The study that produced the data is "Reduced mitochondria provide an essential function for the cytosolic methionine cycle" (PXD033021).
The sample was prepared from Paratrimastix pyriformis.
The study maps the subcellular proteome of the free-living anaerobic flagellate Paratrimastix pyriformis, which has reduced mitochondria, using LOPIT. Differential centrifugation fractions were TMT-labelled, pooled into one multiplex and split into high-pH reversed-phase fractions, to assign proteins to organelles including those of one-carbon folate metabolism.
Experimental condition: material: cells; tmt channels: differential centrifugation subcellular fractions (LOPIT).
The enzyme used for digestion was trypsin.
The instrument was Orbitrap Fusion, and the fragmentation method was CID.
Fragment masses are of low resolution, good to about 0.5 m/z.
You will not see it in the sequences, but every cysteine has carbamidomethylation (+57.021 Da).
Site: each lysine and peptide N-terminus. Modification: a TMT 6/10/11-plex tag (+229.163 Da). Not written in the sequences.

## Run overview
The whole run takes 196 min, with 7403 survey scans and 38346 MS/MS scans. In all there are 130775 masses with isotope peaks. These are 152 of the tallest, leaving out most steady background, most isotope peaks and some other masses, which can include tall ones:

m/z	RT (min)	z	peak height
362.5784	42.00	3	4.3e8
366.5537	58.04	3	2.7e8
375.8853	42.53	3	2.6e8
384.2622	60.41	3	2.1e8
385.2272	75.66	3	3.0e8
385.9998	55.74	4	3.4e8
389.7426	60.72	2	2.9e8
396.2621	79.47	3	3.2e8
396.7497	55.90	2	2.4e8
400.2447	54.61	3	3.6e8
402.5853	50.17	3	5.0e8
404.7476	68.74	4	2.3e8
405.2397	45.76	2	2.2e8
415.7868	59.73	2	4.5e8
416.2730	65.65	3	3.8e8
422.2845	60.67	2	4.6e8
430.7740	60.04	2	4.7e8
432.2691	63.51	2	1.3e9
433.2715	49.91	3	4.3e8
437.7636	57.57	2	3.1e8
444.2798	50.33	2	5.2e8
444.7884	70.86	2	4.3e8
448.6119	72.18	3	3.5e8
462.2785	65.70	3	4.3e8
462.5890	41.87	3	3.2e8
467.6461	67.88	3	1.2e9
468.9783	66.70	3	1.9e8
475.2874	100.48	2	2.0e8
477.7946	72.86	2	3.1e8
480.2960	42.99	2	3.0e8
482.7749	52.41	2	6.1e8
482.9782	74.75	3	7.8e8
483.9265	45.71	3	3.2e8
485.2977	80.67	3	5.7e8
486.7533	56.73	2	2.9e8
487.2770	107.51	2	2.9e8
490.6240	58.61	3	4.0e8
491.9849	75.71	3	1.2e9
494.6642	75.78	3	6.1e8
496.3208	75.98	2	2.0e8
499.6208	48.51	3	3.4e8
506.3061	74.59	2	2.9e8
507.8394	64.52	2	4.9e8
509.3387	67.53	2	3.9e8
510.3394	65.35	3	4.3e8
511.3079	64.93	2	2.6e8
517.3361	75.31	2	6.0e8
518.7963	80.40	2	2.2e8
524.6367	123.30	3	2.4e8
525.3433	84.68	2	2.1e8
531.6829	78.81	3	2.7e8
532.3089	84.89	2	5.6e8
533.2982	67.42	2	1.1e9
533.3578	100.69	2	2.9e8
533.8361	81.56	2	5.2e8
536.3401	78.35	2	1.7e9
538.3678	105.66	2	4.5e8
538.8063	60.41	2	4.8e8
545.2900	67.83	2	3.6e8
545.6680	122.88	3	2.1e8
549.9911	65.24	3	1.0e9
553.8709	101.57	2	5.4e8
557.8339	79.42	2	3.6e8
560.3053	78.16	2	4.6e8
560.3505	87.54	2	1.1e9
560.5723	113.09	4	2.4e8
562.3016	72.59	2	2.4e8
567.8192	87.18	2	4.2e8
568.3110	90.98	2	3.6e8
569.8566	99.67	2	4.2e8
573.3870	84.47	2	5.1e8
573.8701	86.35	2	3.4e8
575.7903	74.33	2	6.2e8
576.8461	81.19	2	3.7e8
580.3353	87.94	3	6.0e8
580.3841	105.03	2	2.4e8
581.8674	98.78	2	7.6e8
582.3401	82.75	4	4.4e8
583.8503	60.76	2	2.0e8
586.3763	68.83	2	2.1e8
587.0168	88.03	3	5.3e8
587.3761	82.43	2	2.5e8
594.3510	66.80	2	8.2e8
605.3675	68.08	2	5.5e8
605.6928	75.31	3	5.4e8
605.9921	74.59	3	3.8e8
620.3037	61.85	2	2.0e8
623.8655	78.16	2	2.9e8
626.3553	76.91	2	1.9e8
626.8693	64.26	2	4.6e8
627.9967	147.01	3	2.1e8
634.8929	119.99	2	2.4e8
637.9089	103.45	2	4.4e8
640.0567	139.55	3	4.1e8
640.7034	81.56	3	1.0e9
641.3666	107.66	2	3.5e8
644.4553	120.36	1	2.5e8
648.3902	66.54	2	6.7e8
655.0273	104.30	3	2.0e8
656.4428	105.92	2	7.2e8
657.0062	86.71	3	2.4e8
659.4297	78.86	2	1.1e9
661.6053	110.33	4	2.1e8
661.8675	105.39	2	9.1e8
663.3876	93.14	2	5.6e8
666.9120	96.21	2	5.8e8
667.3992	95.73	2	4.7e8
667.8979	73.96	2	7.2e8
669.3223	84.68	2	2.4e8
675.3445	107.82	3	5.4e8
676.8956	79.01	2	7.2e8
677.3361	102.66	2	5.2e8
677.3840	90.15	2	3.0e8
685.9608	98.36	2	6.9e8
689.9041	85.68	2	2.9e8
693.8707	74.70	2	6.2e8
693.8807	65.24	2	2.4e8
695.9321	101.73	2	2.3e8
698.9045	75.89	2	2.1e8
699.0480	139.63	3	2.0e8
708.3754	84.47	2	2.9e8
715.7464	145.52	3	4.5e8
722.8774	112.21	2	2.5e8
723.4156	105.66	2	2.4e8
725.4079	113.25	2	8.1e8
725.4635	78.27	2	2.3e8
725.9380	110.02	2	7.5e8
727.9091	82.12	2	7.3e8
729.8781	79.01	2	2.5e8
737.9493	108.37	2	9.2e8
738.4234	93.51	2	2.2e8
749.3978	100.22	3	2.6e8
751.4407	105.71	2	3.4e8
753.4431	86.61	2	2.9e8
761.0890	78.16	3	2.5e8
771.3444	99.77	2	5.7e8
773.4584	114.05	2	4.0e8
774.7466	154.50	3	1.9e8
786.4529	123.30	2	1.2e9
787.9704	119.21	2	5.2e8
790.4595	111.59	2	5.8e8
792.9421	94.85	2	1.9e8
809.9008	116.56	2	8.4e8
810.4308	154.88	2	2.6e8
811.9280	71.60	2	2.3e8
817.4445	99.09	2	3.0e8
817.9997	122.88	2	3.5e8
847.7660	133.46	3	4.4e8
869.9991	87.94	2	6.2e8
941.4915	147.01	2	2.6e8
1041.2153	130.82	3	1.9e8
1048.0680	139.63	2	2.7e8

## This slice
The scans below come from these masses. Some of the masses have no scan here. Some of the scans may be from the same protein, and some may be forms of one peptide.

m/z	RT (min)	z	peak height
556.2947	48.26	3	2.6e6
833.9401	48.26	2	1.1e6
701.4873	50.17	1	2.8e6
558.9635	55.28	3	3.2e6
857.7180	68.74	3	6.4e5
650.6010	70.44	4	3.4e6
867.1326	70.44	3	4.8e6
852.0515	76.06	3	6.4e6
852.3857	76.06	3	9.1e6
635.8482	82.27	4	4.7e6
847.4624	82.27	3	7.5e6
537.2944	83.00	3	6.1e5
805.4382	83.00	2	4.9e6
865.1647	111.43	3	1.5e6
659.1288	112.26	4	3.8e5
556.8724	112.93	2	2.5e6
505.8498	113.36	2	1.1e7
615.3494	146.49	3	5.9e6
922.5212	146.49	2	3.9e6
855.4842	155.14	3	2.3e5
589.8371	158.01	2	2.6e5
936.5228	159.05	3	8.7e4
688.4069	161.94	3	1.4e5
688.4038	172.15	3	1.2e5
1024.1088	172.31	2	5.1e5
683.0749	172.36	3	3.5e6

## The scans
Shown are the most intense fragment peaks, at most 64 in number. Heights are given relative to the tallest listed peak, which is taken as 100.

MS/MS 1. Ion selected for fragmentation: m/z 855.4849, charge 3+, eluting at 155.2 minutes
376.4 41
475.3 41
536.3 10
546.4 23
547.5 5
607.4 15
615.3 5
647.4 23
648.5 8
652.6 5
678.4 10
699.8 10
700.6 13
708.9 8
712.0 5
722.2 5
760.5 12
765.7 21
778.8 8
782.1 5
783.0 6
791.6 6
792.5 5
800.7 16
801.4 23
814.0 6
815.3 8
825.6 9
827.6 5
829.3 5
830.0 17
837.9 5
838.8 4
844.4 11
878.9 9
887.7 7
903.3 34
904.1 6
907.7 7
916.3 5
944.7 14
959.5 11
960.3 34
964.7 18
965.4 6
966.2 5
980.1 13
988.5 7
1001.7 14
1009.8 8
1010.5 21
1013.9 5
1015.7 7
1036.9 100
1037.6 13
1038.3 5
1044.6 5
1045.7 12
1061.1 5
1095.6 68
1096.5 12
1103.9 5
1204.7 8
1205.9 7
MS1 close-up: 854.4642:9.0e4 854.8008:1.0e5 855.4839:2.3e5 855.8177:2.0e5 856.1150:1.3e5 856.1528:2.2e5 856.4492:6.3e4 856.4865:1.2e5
Top candidate: AATAAAETGAGDSLLAGFITAVK
How sure: 99%
Source protein: Nucleolar GTP-binding protein 2 (PAPYR_4925, A0ABQ8UL22)
Peak identities:
y1	376.4
y2	475.3
y3	546.4
y3 13C	547.5
b5	615.3
y4	647.4
y4 13C	648.5
b14-H2O(2+)	699.8
b14(2+)	708.9
y5	760.5
b15(2+)	765.7
b18(2+)	903.3
y6	907.7
b19(2+)	959.5
y7	964.7
b21-H2O(2+)	1036.9
b10	1044.6
b21(2+)	1045.7

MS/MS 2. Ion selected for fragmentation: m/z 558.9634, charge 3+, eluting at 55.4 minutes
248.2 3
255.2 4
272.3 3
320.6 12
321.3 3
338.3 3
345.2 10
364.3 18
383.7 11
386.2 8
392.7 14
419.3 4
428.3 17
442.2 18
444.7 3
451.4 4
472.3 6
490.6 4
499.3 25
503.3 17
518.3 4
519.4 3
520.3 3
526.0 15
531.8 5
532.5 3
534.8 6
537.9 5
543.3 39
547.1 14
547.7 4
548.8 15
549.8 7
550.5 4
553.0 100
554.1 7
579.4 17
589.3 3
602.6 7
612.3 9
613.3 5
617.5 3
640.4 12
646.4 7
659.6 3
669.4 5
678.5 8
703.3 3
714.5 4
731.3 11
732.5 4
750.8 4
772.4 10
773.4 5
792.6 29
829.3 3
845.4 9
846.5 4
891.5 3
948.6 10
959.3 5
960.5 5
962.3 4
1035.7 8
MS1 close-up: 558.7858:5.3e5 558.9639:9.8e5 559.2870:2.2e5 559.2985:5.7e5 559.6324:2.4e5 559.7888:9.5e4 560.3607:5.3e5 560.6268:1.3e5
Top candidate: SGEHSGVNVQIYR
How sure: 99%
Source protein: Uncharacterized protein (PAPYR_9220, A0ABQ8U8U3)
Peak identities:
b4(2+)	320.6
y2	338.3
b5(2+)	364.3
b6-H2O(2+)	383.7
b6(2+)	392.7
b7(2+)	442.2
y3	451.4
b8(2+)	499.3
b3	503.3
y9(2+)	518.3
b9(2+)	548.8
precursor-H2O(3+)	553.0
y4	579.4
b4	640.4
b11(2+)	669.4
y5	678.5
y6	792.6
y8	948.6
y9	1035.7

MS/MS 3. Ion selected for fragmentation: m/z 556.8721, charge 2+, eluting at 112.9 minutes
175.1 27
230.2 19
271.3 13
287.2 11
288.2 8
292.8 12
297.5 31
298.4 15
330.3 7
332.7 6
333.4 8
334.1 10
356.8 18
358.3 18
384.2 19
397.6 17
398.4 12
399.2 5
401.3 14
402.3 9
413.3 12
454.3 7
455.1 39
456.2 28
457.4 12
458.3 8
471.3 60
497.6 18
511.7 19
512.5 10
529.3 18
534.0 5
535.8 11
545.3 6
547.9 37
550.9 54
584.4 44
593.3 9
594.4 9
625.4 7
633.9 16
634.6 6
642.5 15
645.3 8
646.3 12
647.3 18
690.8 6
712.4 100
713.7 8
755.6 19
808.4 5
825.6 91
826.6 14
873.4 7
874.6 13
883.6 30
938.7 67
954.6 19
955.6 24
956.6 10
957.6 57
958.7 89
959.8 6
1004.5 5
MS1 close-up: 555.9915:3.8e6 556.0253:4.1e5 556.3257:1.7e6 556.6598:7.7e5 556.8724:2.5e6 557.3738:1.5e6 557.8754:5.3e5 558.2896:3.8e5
Top candidate: GALIQLLR
How sure: 99%
Source protein: Nucleolar GTP-binding protein 2 (PAPYR_4925, A0ABQ8UL22)
Peak identities:
y1	175.1
b1	287.2
y2	288.2
a2	330.3
b2	358.3
y3-NH3	384.2
y3	401.3
b3-NH3	454.3
b3	471.3
y4	529.3
precursor-H2O(2+)	547.9
b4	584.4
y5-NH3	625.4
y5	642.5
b5	712.4
y6	755.6
b6	825.6
b7	938.7

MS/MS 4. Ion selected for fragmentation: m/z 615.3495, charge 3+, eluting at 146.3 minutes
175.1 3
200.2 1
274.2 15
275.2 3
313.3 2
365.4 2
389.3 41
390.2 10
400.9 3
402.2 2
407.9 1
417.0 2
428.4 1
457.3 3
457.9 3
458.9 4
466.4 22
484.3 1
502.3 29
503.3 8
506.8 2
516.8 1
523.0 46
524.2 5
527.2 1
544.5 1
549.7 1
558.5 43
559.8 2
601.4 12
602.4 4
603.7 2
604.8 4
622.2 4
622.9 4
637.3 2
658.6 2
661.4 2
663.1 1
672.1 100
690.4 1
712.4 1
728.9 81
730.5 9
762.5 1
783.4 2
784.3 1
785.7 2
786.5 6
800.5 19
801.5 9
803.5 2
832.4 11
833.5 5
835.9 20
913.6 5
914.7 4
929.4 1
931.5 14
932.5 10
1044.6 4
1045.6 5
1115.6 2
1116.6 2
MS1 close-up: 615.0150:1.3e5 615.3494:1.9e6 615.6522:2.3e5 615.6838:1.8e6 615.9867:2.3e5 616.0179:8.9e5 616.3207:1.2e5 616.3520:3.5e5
Top candidate: VVDSSDVIAQVLDVR
How sure: 99%
Source protein: Nucleolar GTP-binding protein 2 (PAPYR_4925, A0ABQ8UL22)
Peak identities:
y1	175.1
y2	274.2
y6(2+)	365.4
y3	389.3
y3 13C	390.2
y7(2+)	400.9
b7(2+)	466.4
y4	502.3
y4 13C	503.3
b8(2+)	523.0
b9(2+)	558.5
y5	601.4
b11(2+)	672.1
b12(2+)	728.9
y7	800.5
y7 13C	801.5
b6	832.4
b6 13C	833.5
b14(2+)	835.9
y8	913.6
y8 13C	914.7
b7	931.5
b7 13C	932.5
b8	1044.6
b9	1115.6

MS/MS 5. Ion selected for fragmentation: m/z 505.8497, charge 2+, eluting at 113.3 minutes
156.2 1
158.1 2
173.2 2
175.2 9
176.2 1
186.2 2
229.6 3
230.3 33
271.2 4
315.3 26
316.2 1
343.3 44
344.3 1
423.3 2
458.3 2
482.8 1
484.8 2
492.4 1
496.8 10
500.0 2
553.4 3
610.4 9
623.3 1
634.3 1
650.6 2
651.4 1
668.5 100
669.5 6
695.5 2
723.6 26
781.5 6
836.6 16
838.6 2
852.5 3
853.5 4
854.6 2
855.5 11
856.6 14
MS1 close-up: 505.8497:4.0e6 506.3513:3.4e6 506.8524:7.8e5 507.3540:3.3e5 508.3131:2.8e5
Top candidate: IPLGLIR
How sure: 75%
Alternative assignments: none of these 25%
Source protein: Nucleolar GTP-binding protein 2 (PAPYR_4925, A0ABQ8UL22), if the peptide is right
Peak identities:
y1	175.2
y4(2+)	229.6
y2-NH3	271.2
a1	315.3
b1	343.3
b2-NH3	423.3
precursor-H2O(2+)	496.8
b3	553.4
b4	610.4
y6	668.5
y6 13C	669.5
b5	723.6
b6	836.6

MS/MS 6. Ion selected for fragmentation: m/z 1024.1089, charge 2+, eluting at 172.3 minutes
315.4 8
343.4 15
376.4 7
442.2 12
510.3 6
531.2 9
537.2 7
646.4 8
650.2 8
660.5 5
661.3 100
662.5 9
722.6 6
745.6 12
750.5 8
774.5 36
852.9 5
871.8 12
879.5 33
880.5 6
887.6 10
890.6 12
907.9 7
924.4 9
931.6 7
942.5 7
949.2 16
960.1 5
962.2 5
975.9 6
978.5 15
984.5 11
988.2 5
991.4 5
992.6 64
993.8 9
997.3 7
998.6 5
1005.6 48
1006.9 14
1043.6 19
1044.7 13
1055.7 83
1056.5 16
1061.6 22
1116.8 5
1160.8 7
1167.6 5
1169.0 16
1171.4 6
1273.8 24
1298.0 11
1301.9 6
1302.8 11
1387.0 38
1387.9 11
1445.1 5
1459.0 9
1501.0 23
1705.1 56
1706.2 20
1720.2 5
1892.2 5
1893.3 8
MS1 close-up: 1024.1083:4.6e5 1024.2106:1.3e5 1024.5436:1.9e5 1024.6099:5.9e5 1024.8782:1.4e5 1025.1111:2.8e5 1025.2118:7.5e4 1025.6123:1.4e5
Top candidate: IPYFELPALLPGMK
How sure: 99%
Source protein: Nucleolar GTP-binding protein 2 (PAPYR_4925, A0ABQ8UL22)
Peak identities:
a1	315.4
b1	343.4
y1	376.4
y4	661.3
y4 13C	662.5
a4	722.6
b4	750.5
y5	774.5
y13(2+)	852.9
b5	879.5
b5 13C	880.5
y6	887.6
b6	992.6
y8	1055.7
b8	1160.8
y9	1169.0
b9	1273.8
y10	1298.0
b10	1387.0
b10 13C	1387.9
y11	1445.1
y13	1705.1
y13 13C	1706.2

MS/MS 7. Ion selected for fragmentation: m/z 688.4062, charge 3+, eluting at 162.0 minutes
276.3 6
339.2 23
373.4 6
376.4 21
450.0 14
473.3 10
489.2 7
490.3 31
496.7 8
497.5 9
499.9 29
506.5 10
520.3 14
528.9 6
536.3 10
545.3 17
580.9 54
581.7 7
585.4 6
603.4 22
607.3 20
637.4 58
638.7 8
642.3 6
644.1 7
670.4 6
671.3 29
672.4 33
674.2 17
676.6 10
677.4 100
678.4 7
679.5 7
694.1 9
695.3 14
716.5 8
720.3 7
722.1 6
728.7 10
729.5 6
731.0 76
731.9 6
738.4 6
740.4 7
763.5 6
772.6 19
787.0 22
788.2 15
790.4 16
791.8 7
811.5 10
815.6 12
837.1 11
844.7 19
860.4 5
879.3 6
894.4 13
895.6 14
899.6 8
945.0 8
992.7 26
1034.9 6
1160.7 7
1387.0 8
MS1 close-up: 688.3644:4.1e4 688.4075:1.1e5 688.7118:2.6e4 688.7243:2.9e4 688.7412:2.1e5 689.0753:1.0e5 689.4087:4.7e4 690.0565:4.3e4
Against scan 6, the neutral mass is about 15.99 Da heavier. The peaks in common include scan 6's b5, b6, b8, b10 and y1. Shifted by that mass: scan 6's y4 to 677.4, y5 to 790.4.
Top candidate: IPYFELPALLPGM(ox)K
How sure: 98%
Source protein: Nucleolar GTP-binding protein 2 (PAPYR_4925, A0ABQ8UL22)
Peak identities:
y4(2+)	339.2
y1	376.4
y8(2+) or b7-H2O(2+)	536.3
b7(2+)	545.3
b8(2+)	580.9
b3-H2O	585.4
b3	603.4
b9(2+)	637.4
y4	677.4
y4 13C	678.4
b10(2+)	694.1
y11-H2O(2+)	722.1
y11(2+)	731.0
y5-H2O	772.6
y5	790.4
b13(2+)	844.7
b5	879.3
b6	992.7
b8	1160.7
b10	1387.0

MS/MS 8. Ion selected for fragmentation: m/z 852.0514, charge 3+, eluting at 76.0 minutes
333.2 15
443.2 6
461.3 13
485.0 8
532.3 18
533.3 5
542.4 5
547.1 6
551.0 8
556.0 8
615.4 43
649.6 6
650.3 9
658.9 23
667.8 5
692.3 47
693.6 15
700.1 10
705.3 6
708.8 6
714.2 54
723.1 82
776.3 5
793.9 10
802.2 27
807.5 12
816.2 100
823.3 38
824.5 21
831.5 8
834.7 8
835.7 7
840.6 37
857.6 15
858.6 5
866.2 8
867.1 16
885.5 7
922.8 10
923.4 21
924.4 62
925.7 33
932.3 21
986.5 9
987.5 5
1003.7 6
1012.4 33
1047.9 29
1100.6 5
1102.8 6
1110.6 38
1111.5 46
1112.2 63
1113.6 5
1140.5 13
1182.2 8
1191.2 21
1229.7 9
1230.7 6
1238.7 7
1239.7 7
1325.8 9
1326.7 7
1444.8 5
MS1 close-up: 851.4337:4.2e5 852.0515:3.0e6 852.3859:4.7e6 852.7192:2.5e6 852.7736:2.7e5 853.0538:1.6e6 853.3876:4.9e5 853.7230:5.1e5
Top candidate: HGFENATNESQWTMCAQGTR
How sure: 99%
Source protein: Uncharacterized protein (PAPYR_9220, A0ABQ8U8U3)
Peak identities:
y3	333.2
y4	461.3
y5	532.3
y5 13C	533.3
b8(2+)	551.0
y9(2+)	556.0
b9(2+)	615.4
b10(2+)	658.9
y6	692.3
b11(2+)	723.1
b12(2+)	816.2
y7	823.3
y7 13C	824.5
b13-H2O(2+)	857.6
b13(2+)	866.2
b6	885.5
b14-NH3(2+) or b14-H2O(2+)	923.4
y8	924.4
b14(2+)	932.3
b7	986.5
b7 13C	987.5
b15(2+)	1012.4
b16(2+)	1047.9
b8	1100.6
y9	1110.6
b17(2+)	1111.5
b9	1229.7
b9 13C	1230.7
y10	1238.7
b11	1444.8

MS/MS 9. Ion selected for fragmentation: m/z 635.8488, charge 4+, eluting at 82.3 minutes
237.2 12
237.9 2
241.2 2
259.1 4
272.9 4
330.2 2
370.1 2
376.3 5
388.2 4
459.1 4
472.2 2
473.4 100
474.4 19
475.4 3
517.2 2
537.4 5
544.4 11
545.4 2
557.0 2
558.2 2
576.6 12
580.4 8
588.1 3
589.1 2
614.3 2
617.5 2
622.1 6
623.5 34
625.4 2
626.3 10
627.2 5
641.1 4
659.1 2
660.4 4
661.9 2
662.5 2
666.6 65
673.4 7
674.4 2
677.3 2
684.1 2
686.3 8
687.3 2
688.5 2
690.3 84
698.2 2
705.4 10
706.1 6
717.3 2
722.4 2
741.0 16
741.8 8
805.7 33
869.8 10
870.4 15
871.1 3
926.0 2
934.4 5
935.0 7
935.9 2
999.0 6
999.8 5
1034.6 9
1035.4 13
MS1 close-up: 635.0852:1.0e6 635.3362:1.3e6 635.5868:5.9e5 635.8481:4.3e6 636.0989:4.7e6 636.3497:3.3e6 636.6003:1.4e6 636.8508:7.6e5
Top candidate: DLPAPAKEEAEEEEAPK
How sure: 99%
Source protein: Nucleolar GTP-binding protein 2 (PAPYR_4925, A0ABQ8UL22)
Peak identities:
y2(2+)	237.2
y3(2+)	272.9
y1	376.3
y2	473.4
y2 13C	474.4
y3	544.4
y3 13C	545.4
b7(2+)	576.6
b4	626.3
b4 13C	627.2
b8(2+)	641.1
y4	673.4
y4 13C	674.4
b9(2+) or b5-H2O	705.4
b10(2+)	741.0
b11(2+)	805.7
b12(2+)	870.4
b14(2+)	999.0
b15(2+)	1034.6

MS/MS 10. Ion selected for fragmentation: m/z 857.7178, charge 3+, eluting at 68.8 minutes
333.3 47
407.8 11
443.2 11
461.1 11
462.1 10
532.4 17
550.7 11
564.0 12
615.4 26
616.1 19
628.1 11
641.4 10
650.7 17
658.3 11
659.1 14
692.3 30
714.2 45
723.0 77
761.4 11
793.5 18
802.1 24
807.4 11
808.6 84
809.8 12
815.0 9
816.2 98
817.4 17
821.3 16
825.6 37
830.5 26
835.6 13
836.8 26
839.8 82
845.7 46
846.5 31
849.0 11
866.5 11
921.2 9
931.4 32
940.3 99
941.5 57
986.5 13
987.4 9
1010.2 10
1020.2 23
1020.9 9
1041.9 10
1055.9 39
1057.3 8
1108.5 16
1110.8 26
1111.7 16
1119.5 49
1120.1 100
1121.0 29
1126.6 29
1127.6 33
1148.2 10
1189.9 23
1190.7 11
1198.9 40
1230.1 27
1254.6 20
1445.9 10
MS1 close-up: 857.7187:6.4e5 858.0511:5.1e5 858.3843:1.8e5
Top candidate: HGFENATNESQWTM(ox)CAQGTR as its M+1 isotope
How sure: 99%
Source protein: Uncharacterized protein (PAPYR_9220, A0ABQ8U8U3)
Peak identities:
y3	333.3
b5(2+)	407.8
y4-H2O or b6(2+)	443.2
y4	461.1
y5	532.4
y9(2+)	564.0
b9(2+)	615.4
y10(2+)	628.1
b10(2+)	659.1
y6	692.3
b11(2+)	723.0
b12(2+)	816.2
b13(2+)	866.5
b14(2+) or y8	940.3
b7	986.5
b7 13C	987.4
b15(2+)	1020.2
b16(2+)	1055.9
y9-H2O	1108.5
b17-H2O(2+)	1110.8
b17(2+)	1119.5
y9	1126.6
b18(2+)	1148.2
b19(2+)	1198.9
y10	1254.6

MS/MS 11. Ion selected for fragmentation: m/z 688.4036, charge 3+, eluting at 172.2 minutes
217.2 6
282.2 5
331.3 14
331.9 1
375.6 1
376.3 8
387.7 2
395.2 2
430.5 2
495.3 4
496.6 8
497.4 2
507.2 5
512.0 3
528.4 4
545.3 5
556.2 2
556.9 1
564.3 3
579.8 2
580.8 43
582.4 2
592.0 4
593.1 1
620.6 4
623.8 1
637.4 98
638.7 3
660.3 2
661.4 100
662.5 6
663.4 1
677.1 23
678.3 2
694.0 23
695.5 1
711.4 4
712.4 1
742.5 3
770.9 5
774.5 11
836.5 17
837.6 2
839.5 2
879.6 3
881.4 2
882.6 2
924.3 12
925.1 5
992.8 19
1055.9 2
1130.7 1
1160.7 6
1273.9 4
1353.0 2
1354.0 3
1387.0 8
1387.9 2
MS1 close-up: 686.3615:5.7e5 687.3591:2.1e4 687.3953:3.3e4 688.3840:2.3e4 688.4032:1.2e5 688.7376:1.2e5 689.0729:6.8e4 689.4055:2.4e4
The same precursor as scan 7, but 10 min later. The peaks in common include scan 7's b6, b7(2+), b8, b8(2+), b9(2+), b10, b10(2+) and y1.
Top candidate: IPYFELPALLPGM(ox)K
How sure: 85%
Alternative assignments: IPYFELPALLP(ox)GMK 15%
Localization is not certain.
Source protein: Nucleolar GTP-binding protein 2 (PAPYR_4925, A0ABQ8UL22)
Peak identities for the leading candidate:
y1	376.3
b7(2+)	545.3
b8(2+)	580.8
b9(2+)	637.4
b10(2+)	694.0
b11(2+)	742.5
b5	879.6
b6	992.8
b8	1160.7
b9	1273.9
b10	1387.0
b10 13C	1387.9

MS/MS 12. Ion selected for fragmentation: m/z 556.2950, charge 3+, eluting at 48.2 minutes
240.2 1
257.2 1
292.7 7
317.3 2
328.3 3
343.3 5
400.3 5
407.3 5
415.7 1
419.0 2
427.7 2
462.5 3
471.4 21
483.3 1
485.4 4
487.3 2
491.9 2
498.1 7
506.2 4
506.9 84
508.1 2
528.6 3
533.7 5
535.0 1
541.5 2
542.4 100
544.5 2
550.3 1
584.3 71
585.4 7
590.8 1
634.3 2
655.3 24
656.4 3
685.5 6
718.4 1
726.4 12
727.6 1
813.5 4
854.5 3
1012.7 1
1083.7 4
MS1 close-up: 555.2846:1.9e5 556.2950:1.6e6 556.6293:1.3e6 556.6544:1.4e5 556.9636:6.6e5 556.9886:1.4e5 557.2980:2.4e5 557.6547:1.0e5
Top candidate: SPAAEQQAAPSPAGR
How sure: 99%
Source protein: Nucleolar GTP-binding protein 2 (PAPYR_4925, A0ABQ8UL22)
Peak identities:
y6(2+)	292.7
y7(2+)	328.3
y4	400.3
b6(2+)	407.3
y9(2+)	427.7
b7-H2O(2+)	462.5
b7(2+)	471.4
b3	485.4
y10(2+)	491.9
b8(2+)	506.9
b9(2+)	542.4
y6	584.3
y6 13C	585.4
y7	655.3
y7 13C	656.4
b5	685.5
y8	726.4
y8 13C	727.6
b6	813.5
y9	854.5
b8	1012.7
b9	1083.7

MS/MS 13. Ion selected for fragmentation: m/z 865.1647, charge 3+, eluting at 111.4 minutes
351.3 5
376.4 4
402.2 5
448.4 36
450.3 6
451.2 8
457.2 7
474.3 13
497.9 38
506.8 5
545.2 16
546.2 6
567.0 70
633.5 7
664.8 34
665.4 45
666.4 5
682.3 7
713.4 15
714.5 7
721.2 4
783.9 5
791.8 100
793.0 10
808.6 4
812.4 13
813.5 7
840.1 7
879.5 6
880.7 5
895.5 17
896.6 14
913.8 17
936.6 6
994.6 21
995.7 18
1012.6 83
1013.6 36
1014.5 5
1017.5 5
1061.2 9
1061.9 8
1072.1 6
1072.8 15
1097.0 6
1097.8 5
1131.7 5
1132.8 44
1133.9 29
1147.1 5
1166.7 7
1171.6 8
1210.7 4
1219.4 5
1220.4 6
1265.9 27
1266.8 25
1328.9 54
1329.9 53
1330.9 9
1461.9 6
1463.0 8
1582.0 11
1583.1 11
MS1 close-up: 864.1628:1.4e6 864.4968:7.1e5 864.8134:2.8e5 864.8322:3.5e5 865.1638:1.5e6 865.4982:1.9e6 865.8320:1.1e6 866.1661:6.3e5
Top candidate: EDAPAVTVPGVPVPVGAKPTPH
How sure: 99%
Source protein: Nucleolar GTP-binding protein 2 (PAPYR_4925, A0ABQ8UL22)
Peak identities:
y4	451.2
b2	474.3
b3	545.2
b3 13C	546.2
y9(2+)	567.0
b11(2+)	633.5
y11(2+)	665.4
b5	713.4
y14(2+)	791.8
y5	808.6
b6	812.4
b6 13C	813.5
y6	879.5
b7-H2O	895.5
b7	913.8
y7	936.6
b8-H2O	994.6
b8	1012.6
b8 13C	1013.6
b18(2+)	1072.1
y9	1132.8
y9 13C	1133.9
b10	1166.7
b21-H2O(2+)	1210.7
b11	1265.9
b11 13C	1266.8
y11	1328.9
y11 13C	1329.9
b13	1461.9
y14	1582.0
y14 13C	1583.1

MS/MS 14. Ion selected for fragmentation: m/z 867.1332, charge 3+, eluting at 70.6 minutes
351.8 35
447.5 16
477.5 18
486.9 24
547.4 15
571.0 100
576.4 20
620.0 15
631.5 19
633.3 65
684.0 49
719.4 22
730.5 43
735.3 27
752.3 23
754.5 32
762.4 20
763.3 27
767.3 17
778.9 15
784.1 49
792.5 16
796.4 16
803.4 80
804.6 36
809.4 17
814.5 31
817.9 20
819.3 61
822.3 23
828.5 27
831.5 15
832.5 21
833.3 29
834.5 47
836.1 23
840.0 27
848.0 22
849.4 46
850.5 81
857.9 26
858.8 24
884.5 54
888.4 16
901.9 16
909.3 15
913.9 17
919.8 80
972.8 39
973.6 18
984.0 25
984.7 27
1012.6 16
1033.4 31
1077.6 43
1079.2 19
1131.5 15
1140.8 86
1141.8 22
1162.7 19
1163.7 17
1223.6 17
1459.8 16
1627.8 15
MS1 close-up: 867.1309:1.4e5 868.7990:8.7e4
Top candidate: KDAQAPAPEAEAEAEGEAK
How sure: 99%
Source protein: Nucleolar GTP-binding protein 2 (PAPYR_4925, A0ABQ8UL22)
Peak identities:
b2(2+)	351.8
b5(2+)	486.9
b7(2+)	571.0
y3	576.4
y4	633.3
b9(2+)	684.0
b10(2+)	719.4
y12(2+)	730.5
y5	762.4
b11(2+)	784.1
y14(2+)	814.5
b12(2+)	819.3
y6	833.3
y16(2+)	913.9
b14(2+)	919.8
b15(2+)	984.0
b16(2+)	1012.6
y8	1033.4
y14	1627.8

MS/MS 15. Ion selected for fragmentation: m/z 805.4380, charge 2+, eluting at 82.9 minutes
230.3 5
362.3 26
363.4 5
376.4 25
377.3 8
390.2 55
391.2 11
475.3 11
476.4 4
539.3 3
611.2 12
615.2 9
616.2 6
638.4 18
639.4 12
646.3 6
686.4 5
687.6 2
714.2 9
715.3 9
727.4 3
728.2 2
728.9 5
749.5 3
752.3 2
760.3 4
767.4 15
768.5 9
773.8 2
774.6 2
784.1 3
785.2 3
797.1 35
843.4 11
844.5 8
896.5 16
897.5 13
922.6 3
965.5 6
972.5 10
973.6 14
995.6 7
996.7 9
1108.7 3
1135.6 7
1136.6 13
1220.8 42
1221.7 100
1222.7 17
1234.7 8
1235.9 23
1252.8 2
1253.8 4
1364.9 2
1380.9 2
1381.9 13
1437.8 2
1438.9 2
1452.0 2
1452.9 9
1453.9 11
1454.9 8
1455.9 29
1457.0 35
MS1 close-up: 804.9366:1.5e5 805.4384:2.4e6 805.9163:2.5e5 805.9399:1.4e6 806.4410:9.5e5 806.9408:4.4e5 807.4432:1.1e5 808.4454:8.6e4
Top candidate: CPQVEEYVK
How sure: 99%
Source protein: Nucleolar GTP-binding protein 2 (PAPYR_4925, A0ABQ8UL22)
Peak identities:
a1	362.3
y1	376.4
y1 13C	377.3
b1	390.2
b1 13C	391.2
y2	475.3
y2 13C	476.4
b3	615.2
y3	638.4
a4	686.4
b4	714.2
y4-H2O	749.5
y4	767.4
y4 13C	768.5
b5	843.4
y5	896.5
b6	972.5
y6	995.6
b7	1135.6
y8	1220.8
b8	1234.7

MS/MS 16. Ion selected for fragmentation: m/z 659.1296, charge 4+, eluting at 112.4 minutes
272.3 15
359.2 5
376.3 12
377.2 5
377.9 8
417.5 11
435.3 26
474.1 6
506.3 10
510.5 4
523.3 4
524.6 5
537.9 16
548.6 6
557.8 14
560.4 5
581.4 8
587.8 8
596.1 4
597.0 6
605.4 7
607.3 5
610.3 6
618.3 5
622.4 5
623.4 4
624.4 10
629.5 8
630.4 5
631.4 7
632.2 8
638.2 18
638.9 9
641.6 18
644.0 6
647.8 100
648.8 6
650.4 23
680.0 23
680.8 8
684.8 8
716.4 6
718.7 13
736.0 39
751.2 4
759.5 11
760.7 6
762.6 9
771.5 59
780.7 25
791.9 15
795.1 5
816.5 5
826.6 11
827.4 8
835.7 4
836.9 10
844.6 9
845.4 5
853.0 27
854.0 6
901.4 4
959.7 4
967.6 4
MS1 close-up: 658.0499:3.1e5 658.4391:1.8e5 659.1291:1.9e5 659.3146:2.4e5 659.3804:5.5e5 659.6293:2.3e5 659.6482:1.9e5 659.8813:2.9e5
Top candidate: RDFANIQSNPFSVLVKPSR
How sure: 99%
Source protein: Nucleolar GTP-binding protein 2 (PAPYR_4925, A0ABQ8UL22)
Peak identities:
y3	359.2
b5(2+)	417.5
b7(2+)	537.9
b9(2+)	638.2
y10(2+)	680.0
y4	716.4
b16(3+)	759.5
y12-H2O(2+)	771.5
y12(2+)	780.7
y13(2+) or b13-H2O(2+)	844.6
b15(2+)	959.7

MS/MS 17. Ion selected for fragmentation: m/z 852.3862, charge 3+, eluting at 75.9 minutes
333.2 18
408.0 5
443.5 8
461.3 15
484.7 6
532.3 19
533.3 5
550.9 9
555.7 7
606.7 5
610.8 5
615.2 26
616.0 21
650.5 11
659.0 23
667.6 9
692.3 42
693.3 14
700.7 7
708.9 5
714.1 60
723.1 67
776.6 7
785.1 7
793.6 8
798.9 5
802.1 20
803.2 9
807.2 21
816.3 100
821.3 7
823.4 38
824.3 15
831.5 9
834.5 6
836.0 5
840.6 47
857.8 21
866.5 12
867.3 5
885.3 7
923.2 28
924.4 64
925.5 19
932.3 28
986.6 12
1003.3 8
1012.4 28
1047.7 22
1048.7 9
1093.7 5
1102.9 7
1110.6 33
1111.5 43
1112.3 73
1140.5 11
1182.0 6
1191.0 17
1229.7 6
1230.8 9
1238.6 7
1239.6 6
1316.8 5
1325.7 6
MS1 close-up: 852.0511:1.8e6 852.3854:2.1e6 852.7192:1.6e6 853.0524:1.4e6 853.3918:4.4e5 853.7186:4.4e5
Top candidate: HGFENATNESQWTMCAQGTR as its M+1 isotope
How sure: 95%
Source protein: Uncharacterized protein (PAPYR_9220, A0ABQ8U8U3)
Peak identities:
y3	333.2
b6(2+)	443.5
y4	461.3
y5	532.3
y5 13C	533.3
b8(2+)	550.9
y9(2+)	555.7
y10-H2O(2+)	610.8
b9(2+)	615.2
b10(2+)	659.0
y6	692.3
y6 13C	693.3
b11-H2O(2+)	714.1
b11(2+)	723.1
y13(2+)	785.1
b12(2+)	816.3
y7	823.4
y7 13C	824.3
b13(2+)	866.5
b6	885.3
y8	924.4
y8 13C	925.5
b14(2+)	932.3
b7	986.6
b15(2+)	1012.4
b16(2+)	1047.7
y9	1110.6
b17(2+)	1111.5
b18(2+)	1140.5
b9	1229.7
y10	1238.6
y10 13C	1239.6
y11	1325.7

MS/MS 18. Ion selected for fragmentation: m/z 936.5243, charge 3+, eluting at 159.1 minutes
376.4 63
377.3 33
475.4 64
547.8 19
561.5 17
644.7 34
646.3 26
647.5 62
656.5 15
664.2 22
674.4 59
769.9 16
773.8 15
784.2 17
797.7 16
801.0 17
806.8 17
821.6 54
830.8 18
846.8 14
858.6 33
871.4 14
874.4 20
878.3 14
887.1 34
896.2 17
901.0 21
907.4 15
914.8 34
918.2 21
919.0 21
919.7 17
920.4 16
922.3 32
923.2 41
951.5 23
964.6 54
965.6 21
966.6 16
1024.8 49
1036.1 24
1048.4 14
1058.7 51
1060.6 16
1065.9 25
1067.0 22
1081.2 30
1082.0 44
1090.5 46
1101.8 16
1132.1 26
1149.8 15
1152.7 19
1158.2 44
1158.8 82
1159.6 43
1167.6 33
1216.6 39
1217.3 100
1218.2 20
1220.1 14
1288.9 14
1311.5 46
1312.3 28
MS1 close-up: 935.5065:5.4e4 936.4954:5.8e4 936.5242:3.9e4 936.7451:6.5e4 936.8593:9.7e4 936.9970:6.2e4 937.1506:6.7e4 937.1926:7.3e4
Relative to scan 1, the neutral mass is about 243.12 Da heavier. Shared peaks include scan 1's y1, y2, y4 and y7. Shifted by that mass, divided by the ion's charge: that scan's b5 to 858.6 (b8 here), b14(2+) to 830.8 (b17(2+) here), b15(2+) to 887.1 (b18(2+) here), b18(2+) to 1024.8 (b21(2+) here), b19(2+) to 1081.2 (b22(2+) here).
Top candidate: TAAAATAAAETGAGDSLLAGFITAVK
How sure: 90%
Source protein: Nucleolar GTP-binding protein 2 (PAPYR_4925, A0ABQ8UL22)
Peak identities:
y1	376.4
y2	475.4
b13(2+)	644.7
y4	647.5
b16(2+)	773.8
b17-H2O(2+)	821.6
b17(2+)	830.8
b8	858.6
b18(2+)	887.1
y7	964.6
y7 13C	965.6
b21(2+)	1024.8
b10	1058.7
b22(2+)	1081.2
b24-H2O(2+)	1158.2
b12 or b25(2+)	1216.6

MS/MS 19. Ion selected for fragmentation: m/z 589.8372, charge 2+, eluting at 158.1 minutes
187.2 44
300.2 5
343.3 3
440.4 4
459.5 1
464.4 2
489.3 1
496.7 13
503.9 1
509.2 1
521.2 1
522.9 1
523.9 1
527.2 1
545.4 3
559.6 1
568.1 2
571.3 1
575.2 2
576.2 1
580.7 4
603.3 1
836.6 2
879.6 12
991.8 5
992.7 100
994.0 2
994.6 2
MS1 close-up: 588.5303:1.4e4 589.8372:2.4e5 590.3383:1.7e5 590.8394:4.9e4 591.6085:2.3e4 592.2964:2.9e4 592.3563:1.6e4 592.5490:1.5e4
Relative to scan 6, this peptide measures about 868.54 Da lighter. The peaks in common include scan 6's b1, b5 and b6. Shifted by that mass: scan 6's y8 to 187.2 (y2 here), y9 to 300.2 (y3 here).
Top candidate: IPYFELPA
How sure: 99%
Source protein: Nucleolar GTP-binding protein 2 (PAPYR_4925, A0ABQ8UL22)
Peak identities:
y2	187.2
y3	300.2
b1	343.3
b2	440.4
b5	879.6
b6	992.7

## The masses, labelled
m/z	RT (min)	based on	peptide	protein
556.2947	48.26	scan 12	SPAAEQQAAPSPAGR	Nucleolar GTP-binding protein 2 (A0ABQ8UL22)
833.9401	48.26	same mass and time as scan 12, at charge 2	SPAAEQQAAPSPAGR	Nucleolar GTP-binding protein 2 (A0ABQ8UL22)
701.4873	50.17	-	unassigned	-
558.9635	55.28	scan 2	SGEHSGVNVQIYR	Uncharacterized protein (A0ABQ8U8U3)
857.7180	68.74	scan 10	HGFENATNESQWTM(ox)CAQGTR as its M+1 isotope	Uncharacterized protein (A0ABQ8U8U3)
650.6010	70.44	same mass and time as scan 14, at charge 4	KDAQAPAPEAEAEAEGEAK	Nucleolar GTP-binding protein 2 (A0ABQ8UL22)
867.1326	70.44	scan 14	KDAQAPAPEAEAEAEGEAK	Nucleolar GTP-binding protein 2 (A0ABQ8UL22)
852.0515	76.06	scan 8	HGFENATNESQWTMCAQGTR	Uncharacterized protein (A0ABQ8U8U3)
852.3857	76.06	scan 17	HGFENATNESQWTMCAQGTR as its M+1 isotope	Uncharacterized protein (A0ABQ8U8U3)
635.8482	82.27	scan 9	DLPAPAKEEAEEEEAPK	Nucleolar GTP-binding protein 2 (A0ABQ8UL22)
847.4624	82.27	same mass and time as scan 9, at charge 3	DLPAPAKEEAEEEEAPK	Nucleolar GTP-binding protein 2 (A0ABQ8UL22)
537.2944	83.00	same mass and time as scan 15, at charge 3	CPQVEEYVK	Nucleolar GTP-binding protein 2 (A0ABQ8UL22)
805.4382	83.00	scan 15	CPQVEEYVK	Nucleolar GTP-binding protein 2 (A0ABQ8UL22)
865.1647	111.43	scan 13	EDAPAVTVPGVPVPVGAKPTPH	Nucleolar GTP-binding protein 2 (A0ABQ8UL22)
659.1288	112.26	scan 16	RDFANIQSNPFSVLVKPSR	Nucleolar GTP-binding protein 2 (A0ABQ8UL22)
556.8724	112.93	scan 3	GALIQLLR	Nucleolar GTP-binding protein 2 (A0ABQ8UL22)
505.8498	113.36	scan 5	IPLGLIR (uncertain)	Nucleolar GTP-binding protein 2 (A0ABQ8UL22), if the peptide is right
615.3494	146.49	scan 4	VVDSSDVIAQVLDVR	Nucleolar GTP-binding protein 2 (A0ABQ8UL22)
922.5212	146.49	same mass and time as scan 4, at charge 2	VVDSSDVIAQVLDVR	Nucleolar GTP-binding protein 2 (A0ABQ8UL22)
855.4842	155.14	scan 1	AATAAAETGAGDSLLAGFITAVK	Nucleolar GTP-binding protein 2 (A0ABQ8UL22)
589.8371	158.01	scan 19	IPYFELPA	Nucleolar GTP-binding protein 2 (A0ABQ8UL22)
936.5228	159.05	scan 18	TAAAATAAAETGAGDSLLAGFITAVK	Nucleolar GTP-binding protein 2 (A0ABQ8UL22)
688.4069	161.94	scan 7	IPYFELPALLPGM(ox)K	Nucleolar GTP-binding protein 2 (A0ABQ8UL22)
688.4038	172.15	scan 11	IPYFELPALLPGM(ox)K (site uncertain)	Nucleolar GTP-binding protein 2 (A0ABQ8UL22)
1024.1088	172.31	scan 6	IPYFELPALLPGMK	Nucleolar GTP-binding protein 2 (A0ABQ8UL22)
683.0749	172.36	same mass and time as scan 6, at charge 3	IPYFELPALLPGMK	Nucleolar GTP-binding protein 2 (A0ABQ8UL22)

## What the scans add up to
- Scans 1, 3, 4, 6, 7, 9, 11, 12, 13, 14, 15, 16, 18 and 19: 12 peptides of Nucleolar GTP-binding protein 2 (PAPYR_4925, A0ABQ8UL22). These scans cover residues 83-101, 161-186, 229-243, 250-258, 308-315, 473-508, 519-537, 614-630 and 885-899 of its 923 residues. Scan 5 may belong here too.
- Scans 2, 8, 10 and 17: 2 peptides of Uncharacterized protein (PAPYR_9220, A0ABQ8U8U3). These scans cover residues 50-62 and 68-87 of its 182 residues.